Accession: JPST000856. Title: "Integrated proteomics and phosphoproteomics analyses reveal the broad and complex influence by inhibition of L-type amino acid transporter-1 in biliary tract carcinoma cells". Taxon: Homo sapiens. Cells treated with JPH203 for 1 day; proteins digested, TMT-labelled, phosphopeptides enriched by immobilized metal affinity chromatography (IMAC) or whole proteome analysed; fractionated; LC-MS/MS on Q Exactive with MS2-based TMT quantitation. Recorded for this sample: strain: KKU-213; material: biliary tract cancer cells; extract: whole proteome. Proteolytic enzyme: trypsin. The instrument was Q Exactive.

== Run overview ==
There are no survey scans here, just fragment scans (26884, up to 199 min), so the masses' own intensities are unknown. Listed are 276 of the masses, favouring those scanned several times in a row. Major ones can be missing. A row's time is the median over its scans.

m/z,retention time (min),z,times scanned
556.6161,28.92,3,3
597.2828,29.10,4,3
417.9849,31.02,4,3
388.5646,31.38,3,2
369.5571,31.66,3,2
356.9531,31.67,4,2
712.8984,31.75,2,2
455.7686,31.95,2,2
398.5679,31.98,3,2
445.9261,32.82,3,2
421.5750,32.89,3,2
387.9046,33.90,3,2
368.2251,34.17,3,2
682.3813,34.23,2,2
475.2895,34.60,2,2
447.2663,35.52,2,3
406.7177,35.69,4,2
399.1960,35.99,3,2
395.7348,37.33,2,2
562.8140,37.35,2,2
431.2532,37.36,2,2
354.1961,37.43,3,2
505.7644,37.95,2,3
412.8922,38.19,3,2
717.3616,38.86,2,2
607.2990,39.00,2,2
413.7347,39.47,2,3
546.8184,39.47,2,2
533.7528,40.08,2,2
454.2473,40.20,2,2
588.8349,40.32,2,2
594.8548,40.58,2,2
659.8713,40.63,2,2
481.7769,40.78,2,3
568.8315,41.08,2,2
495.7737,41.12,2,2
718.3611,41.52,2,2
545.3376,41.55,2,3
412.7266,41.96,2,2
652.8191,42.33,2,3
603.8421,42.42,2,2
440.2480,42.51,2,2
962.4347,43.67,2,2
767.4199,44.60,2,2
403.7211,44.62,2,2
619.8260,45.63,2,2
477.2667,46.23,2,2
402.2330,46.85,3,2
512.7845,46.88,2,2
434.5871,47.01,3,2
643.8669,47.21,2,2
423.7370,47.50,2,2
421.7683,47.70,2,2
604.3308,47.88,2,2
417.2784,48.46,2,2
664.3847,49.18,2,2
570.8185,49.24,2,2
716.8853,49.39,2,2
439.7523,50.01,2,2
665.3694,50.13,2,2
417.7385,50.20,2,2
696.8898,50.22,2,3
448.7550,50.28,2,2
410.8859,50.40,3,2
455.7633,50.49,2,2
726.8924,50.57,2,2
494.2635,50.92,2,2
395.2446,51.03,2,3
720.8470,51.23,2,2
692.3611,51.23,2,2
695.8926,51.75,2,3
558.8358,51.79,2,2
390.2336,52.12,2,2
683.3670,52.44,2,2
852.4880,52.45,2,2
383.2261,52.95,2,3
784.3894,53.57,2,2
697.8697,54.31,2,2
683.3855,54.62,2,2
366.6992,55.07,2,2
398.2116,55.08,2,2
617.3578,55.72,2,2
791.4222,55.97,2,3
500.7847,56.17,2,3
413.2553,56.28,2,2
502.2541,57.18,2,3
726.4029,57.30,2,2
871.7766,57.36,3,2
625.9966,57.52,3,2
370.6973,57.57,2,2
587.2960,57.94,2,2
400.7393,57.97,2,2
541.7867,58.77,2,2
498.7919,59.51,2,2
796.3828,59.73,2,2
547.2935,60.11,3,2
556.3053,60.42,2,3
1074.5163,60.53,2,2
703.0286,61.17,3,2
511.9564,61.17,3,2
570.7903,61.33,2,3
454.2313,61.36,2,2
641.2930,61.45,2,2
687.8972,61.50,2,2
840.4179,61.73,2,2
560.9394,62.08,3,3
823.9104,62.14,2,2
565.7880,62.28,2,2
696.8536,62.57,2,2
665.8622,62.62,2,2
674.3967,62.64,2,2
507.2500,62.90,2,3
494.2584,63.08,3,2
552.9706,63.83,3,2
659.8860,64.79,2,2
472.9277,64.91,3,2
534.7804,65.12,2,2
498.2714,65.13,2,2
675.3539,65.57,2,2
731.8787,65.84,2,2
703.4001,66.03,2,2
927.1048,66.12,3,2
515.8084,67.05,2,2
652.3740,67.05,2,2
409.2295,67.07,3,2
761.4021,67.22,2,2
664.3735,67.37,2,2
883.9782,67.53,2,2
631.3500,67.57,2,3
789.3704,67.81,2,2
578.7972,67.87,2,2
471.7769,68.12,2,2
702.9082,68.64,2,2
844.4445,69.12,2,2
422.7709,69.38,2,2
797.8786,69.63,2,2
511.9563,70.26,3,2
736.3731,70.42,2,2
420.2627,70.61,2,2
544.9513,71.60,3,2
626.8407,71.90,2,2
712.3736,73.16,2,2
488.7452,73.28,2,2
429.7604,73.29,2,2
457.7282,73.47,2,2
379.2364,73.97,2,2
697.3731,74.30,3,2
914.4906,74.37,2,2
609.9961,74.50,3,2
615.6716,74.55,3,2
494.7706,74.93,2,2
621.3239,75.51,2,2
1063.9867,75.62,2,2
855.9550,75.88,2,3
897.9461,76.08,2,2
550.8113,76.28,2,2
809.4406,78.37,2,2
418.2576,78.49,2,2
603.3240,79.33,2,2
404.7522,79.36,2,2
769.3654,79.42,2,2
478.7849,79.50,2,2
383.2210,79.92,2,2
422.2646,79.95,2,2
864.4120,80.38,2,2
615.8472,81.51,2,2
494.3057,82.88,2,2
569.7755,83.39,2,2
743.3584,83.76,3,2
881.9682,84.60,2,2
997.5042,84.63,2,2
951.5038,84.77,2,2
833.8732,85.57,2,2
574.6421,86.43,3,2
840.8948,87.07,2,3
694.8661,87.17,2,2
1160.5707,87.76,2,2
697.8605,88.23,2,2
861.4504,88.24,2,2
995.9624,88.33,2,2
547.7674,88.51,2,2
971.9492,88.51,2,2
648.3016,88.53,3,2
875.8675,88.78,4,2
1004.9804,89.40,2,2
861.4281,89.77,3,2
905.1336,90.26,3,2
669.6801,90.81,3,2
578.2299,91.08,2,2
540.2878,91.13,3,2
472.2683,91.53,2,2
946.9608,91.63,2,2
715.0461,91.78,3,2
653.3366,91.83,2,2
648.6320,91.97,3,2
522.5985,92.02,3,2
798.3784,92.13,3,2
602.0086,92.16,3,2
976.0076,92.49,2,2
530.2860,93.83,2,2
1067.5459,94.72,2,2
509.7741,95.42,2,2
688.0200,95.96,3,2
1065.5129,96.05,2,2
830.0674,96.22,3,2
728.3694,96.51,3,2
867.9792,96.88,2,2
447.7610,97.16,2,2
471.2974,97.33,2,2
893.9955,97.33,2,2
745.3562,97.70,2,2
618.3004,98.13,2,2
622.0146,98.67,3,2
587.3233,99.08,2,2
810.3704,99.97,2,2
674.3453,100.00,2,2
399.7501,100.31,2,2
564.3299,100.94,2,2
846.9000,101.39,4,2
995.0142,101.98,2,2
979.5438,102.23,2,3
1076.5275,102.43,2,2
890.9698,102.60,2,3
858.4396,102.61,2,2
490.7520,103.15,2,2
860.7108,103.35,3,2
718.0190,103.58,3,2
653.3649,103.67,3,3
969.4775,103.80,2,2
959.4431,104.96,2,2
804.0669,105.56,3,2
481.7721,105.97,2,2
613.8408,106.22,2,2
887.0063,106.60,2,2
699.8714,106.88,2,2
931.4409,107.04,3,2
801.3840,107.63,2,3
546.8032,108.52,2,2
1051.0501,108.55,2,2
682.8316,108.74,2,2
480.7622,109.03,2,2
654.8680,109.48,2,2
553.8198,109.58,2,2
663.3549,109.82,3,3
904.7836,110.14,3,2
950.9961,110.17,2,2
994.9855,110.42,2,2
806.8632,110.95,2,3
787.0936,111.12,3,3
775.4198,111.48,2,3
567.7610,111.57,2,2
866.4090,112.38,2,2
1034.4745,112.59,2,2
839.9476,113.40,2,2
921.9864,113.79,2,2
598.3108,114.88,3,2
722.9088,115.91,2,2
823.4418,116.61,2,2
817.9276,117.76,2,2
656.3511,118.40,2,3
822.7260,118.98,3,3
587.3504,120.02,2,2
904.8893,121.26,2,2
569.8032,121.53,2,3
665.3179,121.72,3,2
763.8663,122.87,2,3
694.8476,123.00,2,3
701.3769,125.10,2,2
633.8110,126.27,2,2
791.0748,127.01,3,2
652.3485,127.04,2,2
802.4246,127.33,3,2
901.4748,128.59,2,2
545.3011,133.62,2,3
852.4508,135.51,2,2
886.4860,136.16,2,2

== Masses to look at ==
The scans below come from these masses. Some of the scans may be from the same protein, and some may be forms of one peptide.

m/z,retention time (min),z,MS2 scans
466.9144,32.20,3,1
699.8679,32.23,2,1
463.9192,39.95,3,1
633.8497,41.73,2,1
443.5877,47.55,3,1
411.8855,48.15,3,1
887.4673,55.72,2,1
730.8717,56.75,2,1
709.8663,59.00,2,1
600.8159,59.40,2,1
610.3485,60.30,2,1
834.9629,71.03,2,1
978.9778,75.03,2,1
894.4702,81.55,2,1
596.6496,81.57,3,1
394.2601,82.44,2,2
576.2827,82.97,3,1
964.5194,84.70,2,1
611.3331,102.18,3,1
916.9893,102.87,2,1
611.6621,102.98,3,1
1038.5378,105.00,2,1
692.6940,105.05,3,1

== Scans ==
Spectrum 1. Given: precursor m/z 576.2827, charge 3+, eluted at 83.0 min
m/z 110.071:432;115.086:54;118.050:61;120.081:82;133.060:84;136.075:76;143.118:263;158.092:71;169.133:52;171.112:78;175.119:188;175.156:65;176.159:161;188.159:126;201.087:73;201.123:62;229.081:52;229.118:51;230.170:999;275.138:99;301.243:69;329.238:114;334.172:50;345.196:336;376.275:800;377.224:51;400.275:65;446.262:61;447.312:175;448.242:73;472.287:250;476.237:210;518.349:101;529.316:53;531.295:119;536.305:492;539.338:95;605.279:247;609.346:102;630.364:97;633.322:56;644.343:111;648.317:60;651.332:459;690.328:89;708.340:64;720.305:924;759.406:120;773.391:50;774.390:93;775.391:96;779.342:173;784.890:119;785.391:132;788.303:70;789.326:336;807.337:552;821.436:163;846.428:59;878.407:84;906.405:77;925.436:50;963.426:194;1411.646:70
Shortlist:
1. (+229.16)-DMEDSVGLDC(+57.02)K(+229.16) [very high]
Protein: Vang-like protein 1 (VANGL1, Q8TAA9)
Interpreted peaks:
230.170: tag ion
720.305: b4
376.275: y1
807.337: b5
536.305: y2
651.332: y3
345.196: b1
789.326: b5-H2O
143.118: internal GL-CO
605.279: b3
476.237: b2
963.426: b7
779.342: a5
821.436: y5
878.407: a6
171.112: internal GL
906.405: b6
448.242: a2
201.123: internal LD-CO
633.322: y3-H2O
229.118: internal LD

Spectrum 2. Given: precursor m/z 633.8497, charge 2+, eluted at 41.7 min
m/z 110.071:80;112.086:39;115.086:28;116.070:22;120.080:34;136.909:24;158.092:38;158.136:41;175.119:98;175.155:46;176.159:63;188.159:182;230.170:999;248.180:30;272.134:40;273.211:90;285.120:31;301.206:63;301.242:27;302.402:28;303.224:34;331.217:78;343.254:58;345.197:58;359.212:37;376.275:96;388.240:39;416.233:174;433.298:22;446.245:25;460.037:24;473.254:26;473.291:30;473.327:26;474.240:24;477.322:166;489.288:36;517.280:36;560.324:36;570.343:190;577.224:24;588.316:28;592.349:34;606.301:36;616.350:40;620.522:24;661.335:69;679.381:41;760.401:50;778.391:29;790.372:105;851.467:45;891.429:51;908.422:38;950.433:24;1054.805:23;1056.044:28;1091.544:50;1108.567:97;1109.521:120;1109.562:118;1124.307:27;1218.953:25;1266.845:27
Shortlist:
1. (+229.16)-ADTASDTK(+229.16) [very high]
Protein: FYVE and coiled-coil domain-containing protein 1 (FYCO1, Q9BQS8)
Interpreted peaks:
230.170: tag ion
416.233: b2
477.322: y2
790.372: b6
376.275: y1
273.211: a1
301.206: b1
891.429: b7
851.467: y6
679.381: y4
388.240: a2
489.288: a3
560.324: a4
517.280: b3
592.349: y3
588.316: b4

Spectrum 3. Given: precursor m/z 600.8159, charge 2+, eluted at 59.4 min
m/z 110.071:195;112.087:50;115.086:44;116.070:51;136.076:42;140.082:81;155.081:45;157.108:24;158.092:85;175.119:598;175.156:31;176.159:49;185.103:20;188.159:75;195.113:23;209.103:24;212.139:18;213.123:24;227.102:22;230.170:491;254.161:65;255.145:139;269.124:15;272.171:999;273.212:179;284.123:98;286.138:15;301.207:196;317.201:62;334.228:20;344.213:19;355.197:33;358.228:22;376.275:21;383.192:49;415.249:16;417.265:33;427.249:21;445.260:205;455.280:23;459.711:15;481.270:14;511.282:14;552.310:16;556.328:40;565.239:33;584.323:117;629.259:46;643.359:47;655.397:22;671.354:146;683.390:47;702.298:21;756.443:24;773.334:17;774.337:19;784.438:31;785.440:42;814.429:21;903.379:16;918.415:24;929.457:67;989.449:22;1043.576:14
Shortlist:
1. (+229.16)-APGEVMDPR [very high]
Protein: Vang-like protein 1 (VANGL1, Q8TAA9)
Interpreted peaks:
272.171: y2
175.119: y1
230.170: tag ion
301.207: b1
273.212: a1
255.145: y2-NH3
584.323: b4
284.123: internal PGE
158.092: y1-NH3
929.457: b7
254.161: y2-H2O
112.087: imm(R-NH3)
383.192: internal PGEV
683.390: b5
629.259: internal PGEVMD
155.081: internal PG
556.328: a4
157.108: y1-H2O
455.280: b3
655.397: a5
814.429: b6
286.138: internal GEV

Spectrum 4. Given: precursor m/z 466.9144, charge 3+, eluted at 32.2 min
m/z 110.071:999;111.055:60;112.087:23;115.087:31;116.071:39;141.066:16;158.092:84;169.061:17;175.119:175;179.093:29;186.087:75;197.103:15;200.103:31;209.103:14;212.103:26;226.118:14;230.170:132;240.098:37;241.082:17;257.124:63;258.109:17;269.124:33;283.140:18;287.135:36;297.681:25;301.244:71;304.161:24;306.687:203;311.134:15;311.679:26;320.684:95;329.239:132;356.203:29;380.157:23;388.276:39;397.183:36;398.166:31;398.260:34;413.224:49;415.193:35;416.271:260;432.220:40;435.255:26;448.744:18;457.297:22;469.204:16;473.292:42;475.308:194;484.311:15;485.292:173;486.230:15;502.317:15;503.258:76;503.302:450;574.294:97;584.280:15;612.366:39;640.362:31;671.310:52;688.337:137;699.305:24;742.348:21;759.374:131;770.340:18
Shortlist:
1. (+229.16)-VSSHANAAQER [very high]
Protein: Caveolae-associated protein 3 (CAVIN3, Q969G5)
Interpreted peaks:
110.071: imm(H)
503.302: b3
416.271: b2
475.308: a3
175.119: y1
485.292: b3-H2O
688.337: y6
329.239: b1
230.170: tag ion
759.374: y7
574.294: y5
320.684: b4++
158.092: y1-NH3
503.258: y4
186.087: internal AN
301.244: a1
257.124: internal ANA
671.310: y6-NH3
413.224: b6++
432.220: y3
388.276: a2
612.366: a4
240.098: internal QE-H2O
287.135: y2-NH3
415.193: y3-NH3
398.260: b2-H2O
640.362: b4
200.103: internal AQ
356.203: b5++
311.679: b4-H2O++
304.161: y2
112.087: imm(R-NH3)
742.348: y7-NH3
448.744: b7++
258.109: internal QE
486.230: y4-NH3
209.103: internal HA

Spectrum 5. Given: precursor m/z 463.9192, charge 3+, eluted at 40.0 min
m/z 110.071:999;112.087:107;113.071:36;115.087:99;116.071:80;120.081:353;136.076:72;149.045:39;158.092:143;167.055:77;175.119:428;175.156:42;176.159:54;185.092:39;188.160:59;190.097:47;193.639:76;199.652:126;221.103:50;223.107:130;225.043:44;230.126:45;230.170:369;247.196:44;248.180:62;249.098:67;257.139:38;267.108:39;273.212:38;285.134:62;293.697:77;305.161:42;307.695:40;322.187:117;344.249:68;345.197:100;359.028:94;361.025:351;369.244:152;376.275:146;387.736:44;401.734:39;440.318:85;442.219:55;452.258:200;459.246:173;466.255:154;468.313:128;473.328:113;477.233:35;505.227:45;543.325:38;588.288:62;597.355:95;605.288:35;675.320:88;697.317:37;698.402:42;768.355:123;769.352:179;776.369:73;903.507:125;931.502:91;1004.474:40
Shortlist:
1. (+229.16)-RVETSEHFR [very high]
Protein: Lamina-associated polypeptide 2, isoforms beta/gamma (TMPO, P42167)
Interpreted peaks:
110.071: imm(H)
175.119: y1
230.170: tag ion
120.081: imm(F)
459.246: y3
466.255: b6++
158.092: y1-NH3
468.313: b2-NH3
903.507: a6
322.187: y2
112.087: imm(R-NH3)
597.355: b3-NH3
931.502: b6
675.320: y5
193.639: b1++
776.369: y6
249.098: internal EH-H2O
285.134: internal HF
588.288: y4
442.219: y3-NH3
230.126: y3++
698.402: b4-NH3
305.161: y2-NH3
1004.474: y8
307.695: b3++
401.734: b5++
267.108: internal EH
257.139: internal HF-CO

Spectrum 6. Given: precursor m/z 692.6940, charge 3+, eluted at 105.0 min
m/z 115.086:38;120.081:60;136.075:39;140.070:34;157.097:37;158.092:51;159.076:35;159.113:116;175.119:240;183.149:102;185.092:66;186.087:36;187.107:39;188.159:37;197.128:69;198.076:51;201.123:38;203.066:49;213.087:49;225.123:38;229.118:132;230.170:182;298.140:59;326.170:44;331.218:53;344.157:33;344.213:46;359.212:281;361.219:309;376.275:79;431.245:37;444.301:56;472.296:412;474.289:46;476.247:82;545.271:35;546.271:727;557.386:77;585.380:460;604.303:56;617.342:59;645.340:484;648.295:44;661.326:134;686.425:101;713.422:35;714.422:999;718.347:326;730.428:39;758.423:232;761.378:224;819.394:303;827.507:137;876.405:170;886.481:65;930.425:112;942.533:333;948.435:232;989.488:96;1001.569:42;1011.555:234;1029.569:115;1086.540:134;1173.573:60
Shortlist:
1. (+229.16)-ELLELDSVETGGQDSVR [very high]
Protein: BAG family molecular chaperone regulator 4 (BAG4, O95429)
Interpreted peaks:
714.422: b4
585.380: b3
472.296: b2
942.533: b6
718.347: y7
361.219: y3
819.394: y8
359.212: b1
175.119: y1
1011.555: b7-H2O
948.435: y9
230.170: tag ion
827.507: b5
661.326: y6
229.118: internal LD
159.113: internal SV-CO
1029.569: b7
930.425: y9-H2O
686.425: a4
476.247: y4
557.386: a3
604.303: y5
444.301: a2
331.218: a1
158.092: y1-NH3
203.066: internal DS
1001.569: a7
187.107: internal SV
201.123: internal LD-CO
186.087: internal GQ
159.076: internal TG
344.157: internal TGGQ

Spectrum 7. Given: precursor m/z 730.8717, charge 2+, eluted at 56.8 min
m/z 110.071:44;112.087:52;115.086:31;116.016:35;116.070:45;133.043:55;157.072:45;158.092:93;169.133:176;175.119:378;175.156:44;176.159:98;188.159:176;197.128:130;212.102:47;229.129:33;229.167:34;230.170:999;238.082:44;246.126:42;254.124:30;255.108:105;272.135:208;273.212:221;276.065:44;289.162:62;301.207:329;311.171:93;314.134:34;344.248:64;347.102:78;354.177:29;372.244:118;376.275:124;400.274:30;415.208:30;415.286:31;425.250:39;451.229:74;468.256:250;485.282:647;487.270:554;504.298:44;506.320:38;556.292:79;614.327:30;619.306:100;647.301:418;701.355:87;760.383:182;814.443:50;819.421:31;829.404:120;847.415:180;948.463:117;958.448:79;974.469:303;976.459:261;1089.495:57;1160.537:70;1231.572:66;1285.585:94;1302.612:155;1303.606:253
Shortlist:
1. (+229.16)-AADC(+57.02)ISEPVNR [very high]
Protein: Glycerol-3-phosphate dehydrogenase, mitochondrial (GPD2, P43304)
Interpreted peaks:
230.170: tag ion
485.282: y4
487.270: b3
647.301: b4
175.119: y1
301.207: b1
974.469: y8
976.459: b7
468.256: y4-NH3
273.212: a1
272.135: y2-NH3
760.383: b5
847.415: b6
169.133: internal PV-CO
197.128: internal PV
829.404: b6-H2O
372.244: b2
948.463: a7
619.306: a4
311.171: internal PVN
158.092: y1-NH3
701.355: y6
958.448: b7-H2O
347.102: internal ADC(+57.02)
1160.537: y10
344.248: a2
289.162: y2
1089.495: y9
133.043: imm(C(cam))
112.087: imm(R-NH3)
814.443: y7
276.065: internal DC(+57.02)
314.134: internal SEP
819.421: a6
614.327: y5

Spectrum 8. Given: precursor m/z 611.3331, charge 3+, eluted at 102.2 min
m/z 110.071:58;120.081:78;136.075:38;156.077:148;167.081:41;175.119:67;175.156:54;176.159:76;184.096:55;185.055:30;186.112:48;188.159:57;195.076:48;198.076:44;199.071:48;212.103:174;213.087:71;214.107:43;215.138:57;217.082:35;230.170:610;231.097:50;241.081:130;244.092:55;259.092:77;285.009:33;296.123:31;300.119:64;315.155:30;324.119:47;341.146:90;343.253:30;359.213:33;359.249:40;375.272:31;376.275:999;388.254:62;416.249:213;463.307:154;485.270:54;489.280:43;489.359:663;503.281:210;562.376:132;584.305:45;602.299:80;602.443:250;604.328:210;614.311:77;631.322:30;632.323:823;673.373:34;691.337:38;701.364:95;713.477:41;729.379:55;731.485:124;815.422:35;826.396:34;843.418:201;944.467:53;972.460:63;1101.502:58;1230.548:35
Shortlist:
1. (+229.16)-WSEPNEEELIK(+229.16) [very high]
Protein: Flap endonuclease 1 (FEN1, P39748)
Interpreted peaks:
376.275: y1
632.323: b3
489.359: y2
230.170: tag ion
602.443: y3
416.249: b1
604.328: a3
503.281: b2
843.418: b5
212.103: internal PN
241.081: internal EE-H2O
731.485: y4
341.146: internal EPN
259.092: internal EE
614.311: b3-H2O
972.460: b6
388.254: a1
1101.502: b7
244.092: internal NE
729.379: b4
485.270: b2-H2O
944.467: a6
231.097: internal EE-CO
199.071: internal SE-H2O
713.477: y4-H2O
359.249: y1-NH3
1230.548: b8
217.082: internal SE
815.422: a5
826.396: b5-NH3

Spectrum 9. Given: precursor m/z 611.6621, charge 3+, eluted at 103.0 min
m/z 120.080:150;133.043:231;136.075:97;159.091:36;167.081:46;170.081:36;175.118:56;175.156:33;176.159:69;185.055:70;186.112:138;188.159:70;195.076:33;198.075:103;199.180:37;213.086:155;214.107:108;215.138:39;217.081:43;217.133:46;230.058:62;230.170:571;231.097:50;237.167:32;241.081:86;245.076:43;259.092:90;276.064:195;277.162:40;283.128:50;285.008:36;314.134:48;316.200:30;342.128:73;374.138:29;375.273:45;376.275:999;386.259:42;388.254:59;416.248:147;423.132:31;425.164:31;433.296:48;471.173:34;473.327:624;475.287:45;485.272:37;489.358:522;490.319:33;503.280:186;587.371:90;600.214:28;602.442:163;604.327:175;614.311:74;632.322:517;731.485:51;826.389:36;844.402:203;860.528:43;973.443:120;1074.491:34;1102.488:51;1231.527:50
Compared with scan 8, the neutral mass is about 0.99 Da heavier. Recurring here: scan 8's b1, b2, b3, y1, y2, y3 and y4. Shifted by that mass: that scan's b5 to 844.402, b6 to 973.443, b7 to 1102.488, b8 to 1231.527.
Shortlist:
1. (+229.16)-WSEPN(+0.98)EEELIK(+229.16) [very high]
Protein: Flap endonuclease 1 (FEN1, P39748)
Interpreted peaks:
376.275: y1
230.170: tag ion
489.358: y2
632.322: b3
844.402: b5
503.280: b2
604.327: a3
602.442: y3
213.086: internal PN(+0.98)
416.248: b1
973.443: b6
259.092: internal EE
241.081: internal EE-H2O
614.311: b3-H2O
342.128: internal EPN(+0.98)
388.254: a1
1102.488: b7
731.485: y4
1231.527: b8
231.097: internal EE-CO
314.134: internal SEP
475.287: a2
860.528: y5
217.081: internal SE
245.076: internal N(+0.98)E
485.272: b2-H2O
826.389: b5-H2O
159.091: imm(W)
471.173: internal EPN(+0.98)E
1074.491: a7
600.214: internal PN(+0.98)EEE

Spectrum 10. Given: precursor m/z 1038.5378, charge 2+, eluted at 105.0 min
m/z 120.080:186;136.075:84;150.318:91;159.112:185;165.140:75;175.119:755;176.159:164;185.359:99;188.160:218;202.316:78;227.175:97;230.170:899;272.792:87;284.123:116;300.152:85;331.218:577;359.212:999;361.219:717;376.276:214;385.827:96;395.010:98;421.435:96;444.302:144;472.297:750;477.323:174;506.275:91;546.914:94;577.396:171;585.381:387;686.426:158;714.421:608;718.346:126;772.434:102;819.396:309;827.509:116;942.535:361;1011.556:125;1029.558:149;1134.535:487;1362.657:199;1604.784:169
The same neutral mass as scan 6, in a different charge state and at about the same time. Shared peaks include scan 6's b4, b5, b6, b7, y1, y3, y7 and y8.
Shortlist:
1. (+229.16)-ELLELDSVETGGQDSVR [very high]
Protein: BAG family molecular chaperone regulator 4 (BAG4, O95429)
Interpreted peaks:
359.212: b1
230.170: tag ion
175.119: y1
472.297: b2
361.219: y3
714.421: b4
331.218: a1
1134.535: y11
585.381: b3
942.535: b6
819.396: y8
1362.657: y13
1604.784: y15
686.426: a4
1029.558: b7
444.302: a2
718.346: y7
1011.556: b7-H2O
827.509: b5
227.175: internal LL

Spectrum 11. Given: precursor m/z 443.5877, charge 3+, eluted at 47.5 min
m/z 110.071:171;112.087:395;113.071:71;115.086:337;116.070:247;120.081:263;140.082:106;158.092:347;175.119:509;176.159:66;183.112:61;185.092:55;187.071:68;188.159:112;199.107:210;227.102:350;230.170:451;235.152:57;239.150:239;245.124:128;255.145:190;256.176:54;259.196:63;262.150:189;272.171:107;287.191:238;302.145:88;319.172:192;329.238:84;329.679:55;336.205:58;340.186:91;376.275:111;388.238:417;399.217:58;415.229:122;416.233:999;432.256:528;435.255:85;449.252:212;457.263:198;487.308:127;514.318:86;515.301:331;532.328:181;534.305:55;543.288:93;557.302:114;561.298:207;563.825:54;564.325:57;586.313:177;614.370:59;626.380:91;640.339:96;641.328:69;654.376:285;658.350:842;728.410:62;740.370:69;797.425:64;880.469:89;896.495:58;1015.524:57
Shortlist:
1. (+229.16)-GEVRPELGSR [very high]
Protein: Multifunctional protein CAD (CAD, P27708)
Interpreted peaks:
416.233: b2
658.350: y6
432.256: y4
175.119: y1
230.170: tag ion
388.238: a2
112.087: imm(R-NH3)
227.102: internal PE
158.092: y1-NH3
515.301: b3
654.376: b4-NH3
287.191: b1
449.252: b6++
199.107: internal PE-CO
561.298: y5
457.263: y8++
319.172: y3
262.150: y2
245.124: y2-NH3
487.308: a3
415.229: y4-NH3
640.339: y6-H2O
543.288: y5-H2O
340.186: internal PEL
880.469: b6-NH3
302.145: y3-NH3
641.328: y6-NH3
797.425: y7-NH3
259.196: a1
399.217: y7-NH3++
896.495: y8-NH3
336.205: b4++
329.679: y6++
534.305: b8++
256.176: internal VR

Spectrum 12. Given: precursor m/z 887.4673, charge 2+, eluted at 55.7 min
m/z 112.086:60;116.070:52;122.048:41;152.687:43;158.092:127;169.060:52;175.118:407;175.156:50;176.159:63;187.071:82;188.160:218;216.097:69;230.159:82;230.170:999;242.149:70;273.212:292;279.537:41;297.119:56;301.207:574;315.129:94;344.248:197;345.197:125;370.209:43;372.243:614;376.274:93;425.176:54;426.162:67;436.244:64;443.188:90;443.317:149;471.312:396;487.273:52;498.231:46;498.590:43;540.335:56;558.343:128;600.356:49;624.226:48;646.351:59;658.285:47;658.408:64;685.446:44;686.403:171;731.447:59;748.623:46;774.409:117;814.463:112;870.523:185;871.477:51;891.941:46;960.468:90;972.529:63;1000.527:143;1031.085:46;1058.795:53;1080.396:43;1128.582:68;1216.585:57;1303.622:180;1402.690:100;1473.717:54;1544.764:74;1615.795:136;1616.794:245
Shortlist:
1. (+229.16)-AAVSQQGEQLQTER [very high]
Protein: FYVE and coiled-coil domain-containing protein 1 (FYCO1, Q9BQS8)
Interpreted peaks:
230.170: tag ion
372.243: b2
301.207: b1
175.118: y1
471.312: b3
273.212: a1
344.248: a2
1303.622: y11
686.403: b5
443.317: a3
1000.527: b8
558.343: b4
158.092: y1-NH3
774.409: y6
814.463: b6
1402.690: y12
315.129: internal QGE
443.188: internal QQGE
960.468: y8
187.071: internal GE
242.149: internal QL
216.097: internal SQ
1128.582: b9
658.408: a5
972.529: a8
112.086: imm(R-NH3)
646.351: y5
1216.585: y10
297.119: internal QGE-H2O
540.335: b4-H2O
1473.717: y13
169.060: internal GE-H2O
871.477: b7
370.209: internal QLQ

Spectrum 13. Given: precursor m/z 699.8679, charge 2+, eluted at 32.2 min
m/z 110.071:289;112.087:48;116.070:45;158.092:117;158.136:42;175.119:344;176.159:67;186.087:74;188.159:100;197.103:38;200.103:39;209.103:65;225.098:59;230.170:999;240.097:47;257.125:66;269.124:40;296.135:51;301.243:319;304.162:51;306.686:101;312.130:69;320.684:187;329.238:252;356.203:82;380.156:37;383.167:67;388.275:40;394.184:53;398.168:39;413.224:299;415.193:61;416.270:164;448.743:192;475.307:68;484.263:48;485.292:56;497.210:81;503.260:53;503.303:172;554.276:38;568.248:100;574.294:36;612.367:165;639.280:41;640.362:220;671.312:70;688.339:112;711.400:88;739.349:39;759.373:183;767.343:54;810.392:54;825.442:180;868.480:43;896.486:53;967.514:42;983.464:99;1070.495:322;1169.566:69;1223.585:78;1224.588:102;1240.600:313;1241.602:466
The same neutral mass as scan 4, at another charge and at about the same time. The peaks in common include scan 4's b6++, b7++, y1, y2, y4, y5, y6 and y7.
Shortlist:
1. (+229.16)-VSSHANAAQER [very high]
Protein: Caveolae-associated protein 3 (CAVIN3, Q969G5)
Interpreted peaks:
230.170: tag ion
175.119: y1
1070.495: y10
301.243: a1
413.224: b6++
110.071: imm(H)
329.238: b1
640.362: b4
448.743: b7++
759.373: y7
825.442: b6
503.303: b3
612.367: a4
416.270: b2
158.092: y1-NH3
688.339: y6
983.464: y9
711.400: b5
356.203: b5++
186.087: internal AN
671.312: y6-NH3
312.130: internal SSH
475.307: a3
383.167: internal SSHA
257.125: internal ANA
209.103: internal HA
415.193: y3-NH3
225.098: internal SH
485.292: b3-H2O
394.184: internal HANA
503.260: y4
896.486: b7
296.135: internal SHA
304.162: y2
484.263: b8++
112.087: imm(R-NH3)
868.480: a7
967.514: b8
388.275: a2
200.103: internal AQ
197.103: internal SH-CO
574.294: y5

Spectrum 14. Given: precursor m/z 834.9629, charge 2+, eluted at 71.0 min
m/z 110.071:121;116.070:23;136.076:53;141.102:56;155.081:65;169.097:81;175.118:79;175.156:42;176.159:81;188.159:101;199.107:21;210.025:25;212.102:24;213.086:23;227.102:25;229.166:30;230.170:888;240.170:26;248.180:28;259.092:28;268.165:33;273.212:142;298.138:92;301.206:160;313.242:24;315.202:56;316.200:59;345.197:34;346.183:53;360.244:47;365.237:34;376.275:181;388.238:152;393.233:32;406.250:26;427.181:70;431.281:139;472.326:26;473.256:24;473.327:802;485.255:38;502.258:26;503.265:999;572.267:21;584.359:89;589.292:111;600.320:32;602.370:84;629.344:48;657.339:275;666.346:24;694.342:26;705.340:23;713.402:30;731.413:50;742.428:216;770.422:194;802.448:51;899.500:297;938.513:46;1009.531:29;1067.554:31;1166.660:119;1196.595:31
Shortlist:
1. (+229.16)-ASDPGLPAEEPK(+229.16) [very high]
Protein: Multifunctional protein CAD (CAD, P27708)
Interpreted peaks:
503.265: b3
230.170: tag ion
473.327: y2
899.500: y6
657.339: b5
742.428: a6
770.422: b6
376.275: y1
301.206: b1
388.238: b2
273.212: a1
1166.660: y9
298.138: internal PAE
584.359: y3-H2O
602.370: y3
169.097: internal PA
427.181: internal PAEE
155.081: internal PG
141.102: internal PA-CO
802.448: y5
731.413: y4
629.344: a5
360.244: a2
938.513: b8
485.255: b3-H2O
268.165: internal PGL
600.320: b4
1067.554: b9
1196.595: b10
713.402: y4-H2O
259.092: internal EE
227.102: internal EP
213.086: internal DP
199.107: internal EP-CO

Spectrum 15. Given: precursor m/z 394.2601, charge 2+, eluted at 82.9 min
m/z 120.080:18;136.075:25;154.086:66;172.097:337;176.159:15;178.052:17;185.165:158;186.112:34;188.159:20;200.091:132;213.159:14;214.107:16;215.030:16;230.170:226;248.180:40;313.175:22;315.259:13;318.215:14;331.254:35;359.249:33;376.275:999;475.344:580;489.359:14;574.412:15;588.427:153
Shortlist: no reliable match

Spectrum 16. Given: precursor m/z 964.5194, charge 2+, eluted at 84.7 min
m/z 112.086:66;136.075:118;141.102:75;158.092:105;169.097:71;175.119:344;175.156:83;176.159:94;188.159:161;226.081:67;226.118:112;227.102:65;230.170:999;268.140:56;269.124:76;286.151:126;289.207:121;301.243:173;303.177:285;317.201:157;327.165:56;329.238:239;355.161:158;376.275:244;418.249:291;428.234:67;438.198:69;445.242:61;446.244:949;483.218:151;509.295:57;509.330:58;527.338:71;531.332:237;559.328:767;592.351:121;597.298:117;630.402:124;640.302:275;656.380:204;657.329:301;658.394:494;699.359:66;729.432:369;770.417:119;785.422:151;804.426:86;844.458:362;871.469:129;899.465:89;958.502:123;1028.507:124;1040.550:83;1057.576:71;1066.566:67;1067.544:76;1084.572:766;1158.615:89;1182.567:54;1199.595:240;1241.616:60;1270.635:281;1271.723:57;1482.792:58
Shortlist:
1. (+229.16)-SELVAN(+0.98)NVTLPAGEQR [very high]
Protein: Lamina-associated polypeptide 2, isoforms beta/gamma (TMPO, P42167)
Interpreted peaks:
230.170: tag ion
446.244: b2
559.328: b3
1084.572: y10
658.394: b4
729.432: b5
844.458: b6
175.119: y1
657.329: y6
418.249: a2
303.177: y2
1270.635: y12
640.302: y6-NH3
1199.595: y11
531.332: a3
355.161: internal PAGE
317.201: b1
483.218: internal PAGEQ
871.469: y8
286.151: y2-NH3
630.402: a4
958.502: b7
289.207: a1
770.417: y7
226.118: internal PAG
158.092: y1-NH3
1158.615: b9
1040.550: b8-NH3
1067.544: y10-NH3
141.102: internal PA-CO
169.097: internal PA
1057.576: b8
1066.566: y10-H2O
428.234: b2-H2O
112.086: imm(R-NH3)
1482.792: y14
1182.567: y11-NH3

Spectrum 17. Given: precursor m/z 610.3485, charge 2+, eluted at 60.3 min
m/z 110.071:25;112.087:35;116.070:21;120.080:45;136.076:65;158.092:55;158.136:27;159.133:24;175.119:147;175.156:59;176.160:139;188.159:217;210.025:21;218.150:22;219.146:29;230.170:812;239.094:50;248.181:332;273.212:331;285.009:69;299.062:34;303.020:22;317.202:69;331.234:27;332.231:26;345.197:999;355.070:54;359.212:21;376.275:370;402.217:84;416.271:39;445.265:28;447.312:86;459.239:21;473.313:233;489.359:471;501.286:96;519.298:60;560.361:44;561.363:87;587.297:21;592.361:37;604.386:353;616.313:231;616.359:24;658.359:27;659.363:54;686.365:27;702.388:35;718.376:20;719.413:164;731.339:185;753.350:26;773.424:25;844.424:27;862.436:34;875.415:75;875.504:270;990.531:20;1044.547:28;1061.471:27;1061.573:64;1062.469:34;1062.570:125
Shortlist:
1. (+229.16)-SSPDDLK(+229.16) [high]
Protein: Scavenger receptor class A member 5 (SCARA5, Q6ZMJ2)
Interpreted peaks:
230.170: tag ion
489.359: y2
376.275: y1
604.386: y3
616.313: b4
731.339: b5
719.413: y4
501.286: b3
317.202: b1
702.388: y4-NH3
844.424: b6

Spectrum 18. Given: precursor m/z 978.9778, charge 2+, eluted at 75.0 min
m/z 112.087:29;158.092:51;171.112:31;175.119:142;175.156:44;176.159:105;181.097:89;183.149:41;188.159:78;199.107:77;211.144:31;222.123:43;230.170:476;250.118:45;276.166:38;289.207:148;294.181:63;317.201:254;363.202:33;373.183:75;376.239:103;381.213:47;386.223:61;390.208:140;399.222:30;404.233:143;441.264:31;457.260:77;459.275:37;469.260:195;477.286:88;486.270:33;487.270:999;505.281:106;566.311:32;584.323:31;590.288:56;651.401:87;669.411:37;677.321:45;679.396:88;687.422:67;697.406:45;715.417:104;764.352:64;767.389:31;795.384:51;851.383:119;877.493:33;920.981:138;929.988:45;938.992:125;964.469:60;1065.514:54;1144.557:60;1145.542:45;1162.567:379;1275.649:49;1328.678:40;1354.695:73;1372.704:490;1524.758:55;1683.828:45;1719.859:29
Shortlist:
1. (+229.16)-SST(+79.97)PLPTISSSAENTR [very high]
Protein: Lamina-associated polypeptide 2, isoforms beta/gamma (TMPO, P42167)
Interpreted peaks:
487.270: b3-H3PO4
1372.704: y13
230.170: tag ion
1162.567: y11
317.201: b1
289.207: a1
404.233: b2
175.119: y1
390.208: y3
851.383: y8
376.239: a2
181.097: internal PT-H2O
199.107: internal PT
373.183: y3-NH3
1354.695: y13-H2O
764.352: y7
386.223: b2-H2O
1144.557: y11-H2O
964.469: y9
590.288: y5
1065.514: y10
158.092: y1-NH3
795.384: b5
1275.649: y12
1145.542: y11-NH3
697.406: b5-H3PO4
929.988: parent-H3PO4++
677.321: y6
183.149: internal PL-CO
276.166: y2
584.323: b4-H3PO4
171.112: internal PT-CO
767.389: a5
211.144: internal PL
399.222: internal PTIS
112.087: imm(R-NH3)

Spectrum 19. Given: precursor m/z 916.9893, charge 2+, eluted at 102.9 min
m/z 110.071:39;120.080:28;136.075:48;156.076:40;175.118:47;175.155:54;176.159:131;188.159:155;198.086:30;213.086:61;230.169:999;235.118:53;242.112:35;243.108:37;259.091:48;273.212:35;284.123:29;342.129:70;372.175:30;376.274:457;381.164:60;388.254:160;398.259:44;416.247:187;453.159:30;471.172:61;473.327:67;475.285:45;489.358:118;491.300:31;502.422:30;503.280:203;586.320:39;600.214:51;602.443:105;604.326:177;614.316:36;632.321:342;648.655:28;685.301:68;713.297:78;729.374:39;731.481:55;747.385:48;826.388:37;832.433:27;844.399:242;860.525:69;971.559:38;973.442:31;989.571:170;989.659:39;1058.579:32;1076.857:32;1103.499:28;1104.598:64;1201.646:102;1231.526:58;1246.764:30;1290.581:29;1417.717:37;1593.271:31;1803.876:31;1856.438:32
The same neutral mass as scan 9, in a different charge state and at about the same time. Recurring here: scan 9's b5, b6, b8, y1, y2, y3, y4 and y5.
Shortlist:
1. (+229.16)-WSEPN(+0.98)EEELIK(+229.16) [very high]
Protein: Flap endonuclease 1 (FEN1, P39748)
Interpreted peaks:
230.169: tag ion
376.274: y1
632.321: b3
844.399: b5
503.280: b2
416.247: b1
604.326: a3
989.571: y6
388.254: a1
489.358: y2
602.443: y3
1201.646: y8
713.297: internal PN(+0.98)EEEL
342.129: internal EPN(+0.98)
860.525: y5
1104.598: y7
471.172: internal EPN(+0.98)E
213.086: internal PN(+0.98)
1231.526: b8
731.481: y4
600.214: internal PN(+0.98)EEE
259.091: internal EE
475.285: a2
729.374: b4
971.559: y6-H2O
826.388: b5-H2O
1417.717: y10
614.316: b3-H2O
973.442: b6
372.175: internal EEL

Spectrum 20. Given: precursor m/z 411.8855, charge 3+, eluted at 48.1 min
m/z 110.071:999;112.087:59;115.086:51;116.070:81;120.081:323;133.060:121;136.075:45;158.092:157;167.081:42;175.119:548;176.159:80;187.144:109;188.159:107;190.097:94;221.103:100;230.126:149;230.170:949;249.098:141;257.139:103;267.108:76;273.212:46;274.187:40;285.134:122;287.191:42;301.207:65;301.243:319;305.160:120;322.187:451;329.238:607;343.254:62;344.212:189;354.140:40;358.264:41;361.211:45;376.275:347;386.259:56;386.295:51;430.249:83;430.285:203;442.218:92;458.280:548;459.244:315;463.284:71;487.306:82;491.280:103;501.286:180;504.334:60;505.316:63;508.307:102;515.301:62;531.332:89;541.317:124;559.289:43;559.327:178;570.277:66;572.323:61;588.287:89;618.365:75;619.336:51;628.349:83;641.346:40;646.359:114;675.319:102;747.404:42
Compared with scan 5, this peptide measures about 156.10 Da lighter. The peaks in common include that scan's y1, y2, y3, y3++, y4 and y5.
Shortlist:
1. (+229.16)-VETSEHFR [very high]
Protein: Lamina-associated polypeptide 2, isoforms beta/gamma (TMPO, P42167)
Interpreted peaks:
110.071: imm(H)
230.170: tag ion
329.238: b1
175.119: y1
458.280: b2
322.187: y2
120.081: imm(F)
301.243: a1
459.244: y3
430.285: a2
559.327: b3
158.092: y1-NH3
230.126: y3++
249.098: internal EH-H2O
541.317: b3-H2O
285.134: internal HF
305.160: y2-NH3
646.359: b4
257.139: internal HF-CO
675.319: y5
442.218: y3-NH3
531.332: a3
588.287: y4
628.349: b4-H2O
267.108: internal EH
618.365: a4
570.277: y4-H2O
112.087: imm(R-NH3)
354.140: internal SEH

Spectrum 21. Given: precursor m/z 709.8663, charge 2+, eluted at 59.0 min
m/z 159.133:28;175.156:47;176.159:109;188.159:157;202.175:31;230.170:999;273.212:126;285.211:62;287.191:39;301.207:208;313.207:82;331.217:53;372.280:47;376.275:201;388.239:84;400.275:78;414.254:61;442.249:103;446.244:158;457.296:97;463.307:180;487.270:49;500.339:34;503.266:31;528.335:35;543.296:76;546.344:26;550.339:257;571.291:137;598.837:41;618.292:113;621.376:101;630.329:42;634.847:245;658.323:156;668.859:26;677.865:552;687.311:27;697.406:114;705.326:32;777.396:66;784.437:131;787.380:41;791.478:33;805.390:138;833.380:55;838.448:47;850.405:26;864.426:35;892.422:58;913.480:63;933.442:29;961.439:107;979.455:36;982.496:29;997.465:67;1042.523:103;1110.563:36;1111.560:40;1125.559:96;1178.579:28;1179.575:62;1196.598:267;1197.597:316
Shortlist:
1. (+229.16)-M(+15.99)EESFSSK(+229.16) [very high]
Protein: Lamina-associated polypeptide 2, isoforms beta/gamma (TMPO, P42167)
Interpreted peaks:
230.170: tag ion
677.865: parent-CH4SO++
550.339: y3
376.275: y1
463.307: y2
658.323: b4-CH4SO
805.390: b5-CH4SO
571.291: b3-CH4SO
784.437: y5
697.406: y4
442.249: b2-CH4SO
1042.523: y7
913.480: y6
892.422: b6-CH4SO
979.455: b7-CH4SO

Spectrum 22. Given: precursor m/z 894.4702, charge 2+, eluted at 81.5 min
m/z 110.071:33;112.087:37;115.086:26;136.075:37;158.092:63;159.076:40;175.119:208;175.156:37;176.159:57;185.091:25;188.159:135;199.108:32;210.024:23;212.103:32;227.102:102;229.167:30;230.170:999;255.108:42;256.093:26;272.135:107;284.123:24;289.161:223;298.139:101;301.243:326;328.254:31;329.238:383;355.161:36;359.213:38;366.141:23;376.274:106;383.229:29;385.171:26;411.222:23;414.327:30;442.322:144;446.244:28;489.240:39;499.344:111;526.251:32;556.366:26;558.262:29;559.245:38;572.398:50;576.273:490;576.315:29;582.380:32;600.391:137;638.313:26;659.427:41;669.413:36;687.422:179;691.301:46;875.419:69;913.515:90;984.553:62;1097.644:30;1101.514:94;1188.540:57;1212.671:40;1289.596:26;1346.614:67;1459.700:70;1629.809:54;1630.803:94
Shortlist:
1. (+229.16)-VLGTSPEAIDSAENR [very high]
Protein: Multifunctional protein CAD (CAD, P27708)
Interpreted peaks:
230.170: tag ion
576.273: y5
329.238: b1
301.243: a1
289.161: y2
175.119: y1
687.422: b5
442.322: b2
600.391: b4
499.344: b3
272.135: y2-NH3
227.102: internal PE
298.139: internal PEA
1101.514: y10
913.515: b7
1459.700: y14
875.419: y8
1346.614: y13
158.092: y1-NH3
984.553: b8
1188.540: y11
572.398: a4
691.301: y6
659.427: a5
159.076: internal GT
1212.671: b10
489.240: y4
559.245: y5-NH3
112.087: imm(R-NH3)
669.413: b5-H2O
526.251: internal PEAID
582.380: b4-H2O
199.108: internal PE-CO
1097.644: b9
414.327: a2
558.262: y5-H2O
1289.596: y12
385.171: internal SPEA
185.091: internal SP
411.222: internal PEAI

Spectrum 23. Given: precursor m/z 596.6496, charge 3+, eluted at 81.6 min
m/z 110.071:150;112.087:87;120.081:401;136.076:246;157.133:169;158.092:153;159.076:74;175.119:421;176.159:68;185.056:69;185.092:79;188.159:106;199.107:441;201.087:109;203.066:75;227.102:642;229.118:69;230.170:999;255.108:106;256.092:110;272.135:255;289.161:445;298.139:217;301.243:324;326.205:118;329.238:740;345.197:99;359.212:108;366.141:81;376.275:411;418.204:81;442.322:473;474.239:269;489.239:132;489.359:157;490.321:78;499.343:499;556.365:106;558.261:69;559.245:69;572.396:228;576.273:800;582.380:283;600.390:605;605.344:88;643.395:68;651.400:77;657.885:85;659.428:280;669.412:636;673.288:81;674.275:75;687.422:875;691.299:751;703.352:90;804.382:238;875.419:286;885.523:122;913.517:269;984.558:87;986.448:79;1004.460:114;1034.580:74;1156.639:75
The same neutral mass as scan 22, at another charge and at about the same time. Recurring here: that scan's b7, b8, y1, y2, y4, y5, y6 and y8.
Shortlist:
1. (+229.16)-VLGTSPEAIDSAENR [very high]
Protein: Multifunctional protein CAD (CAD, P27708)
Interpreted peaks:
230.170: tag ion
687.422: b5
576.273: y5
691.299: y6
329.238: b1
227.102: internal PE
669.412: b5-H2O
600.390: b4
499.343: b3
442.322: b2
289.161: y2
199.107: internal PE-CO
175.119: y1
301.243: a1
875.419: y8
582.380: b4-H2O
659.428: a5
913.517: b7
272.135: y2-NH3
804.382: y7
572.396: a4
298.139: internal PEA
158.092: y1-NH3
489.239: y4
885.523: a7
1004.460: y9
201.087: internal EA
112.087: imm(R-NH3)
984.558: b8
673.288: y6-H2O
418.204: y3
986.448: y9-H2O
185.092: internal SP
674.275: y6-NH3
203.066: internal DS
159.076: internal GT
229.118: internal ID
185.056: internal DS-H2O
558.261: y5-H2O
559.245: y5-NH3

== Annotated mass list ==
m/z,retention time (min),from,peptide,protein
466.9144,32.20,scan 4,(+229.16)-VSSHANAAQER,CAVIN3
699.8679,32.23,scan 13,(+229.16)-VSSHANAAQER,CAVIN3
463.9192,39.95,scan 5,(+229.16)-RVETSEHFR,TMPO
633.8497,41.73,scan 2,(+229.16)-ADTASDTK(+229.16),FYCO1
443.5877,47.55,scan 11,(+229.16)-GEVRPELGSR,CAD
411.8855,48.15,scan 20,(+229.16)-VETSEHFR,TMPO
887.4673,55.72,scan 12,(+229.16)-AAVSQQGEQLQTER,FYCO1
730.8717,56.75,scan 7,(+229.16)-AADC(+57.02)ISEPVNR,GPD2
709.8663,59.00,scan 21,(+229.16)-M(+15.99)EESFSSK(+229.16),TMPO
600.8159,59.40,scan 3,(+229.16)-APGEVMDPR,VANGL1
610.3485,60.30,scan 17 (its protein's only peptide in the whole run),(+229.16)-SSPDDLK(+229.16),SCARA5 (rests on one peptide)
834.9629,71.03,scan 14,(+229.16)-ASDPGLPAEEPK(+229.16),CAD
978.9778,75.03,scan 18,(+229.16)-SST(+79.97)PLPTISSSAENTR,TMPO
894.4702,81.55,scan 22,(+229.16)-VLGTSPEAIDSAENR,CAD
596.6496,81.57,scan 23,(+229.16)-VLGTSPEAIDSAENR,CAD
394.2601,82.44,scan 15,unlabelled,-
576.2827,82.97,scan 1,(+229.16)-DMEDSVGLDC(+57.02)K(+229.16),VANGL1
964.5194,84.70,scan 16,(+229.16)-SELVAN(+0.98)NVTLPAGEQR,TMPO
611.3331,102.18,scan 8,(+229.16)-WSEPNEEELIK(+229.16),FEN1
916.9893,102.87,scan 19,(+229.16)-WSEPN(+0.98)EEELIK(+229.16),FEN1
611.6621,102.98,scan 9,(+229.16)-WSEPN(+0.98)EEELIK(+229.16),FEN1
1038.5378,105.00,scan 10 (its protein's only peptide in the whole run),(+229.16)-ELLELDSVETGGQDSVR,BAG4 (rests on one peptide)
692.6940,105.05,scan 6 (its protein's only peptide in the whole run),(+229.16)-ELLELDSVETGGQDSVR,BAG4 (rests on one peptide)

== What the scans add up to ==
- Scans 1 and 3: 2 peptides of Vang-like protein 1 (VANGL1, Q8TAA9). These scans cover residues 98-108 and 383-391 of its 524 residues.
- Scans 2 and 12: 2 peptides of FYVE and coiled-coil domain-containing protein 1 (FYCO1, Q9BQS8). These scans cover residues 265-278 and 379-386 of its 1478 residues.
- Scans 5, 16, 18, 20 and 21: 5 peptides of Lamina-associated polypeptide 2, isoforms beta/gamma (TMPO, P42167). These scans cover residues 18-33, 158-173, 261-269 and 382-389 of its 454 residues.
- Scans 11, 14, 22 and 23: 3 peptides of Multifunctional protein CAD (CAD, P27708). These scans cover residues 1034-1048, 1658-1667 and 1858-1869 of its 2225 residues.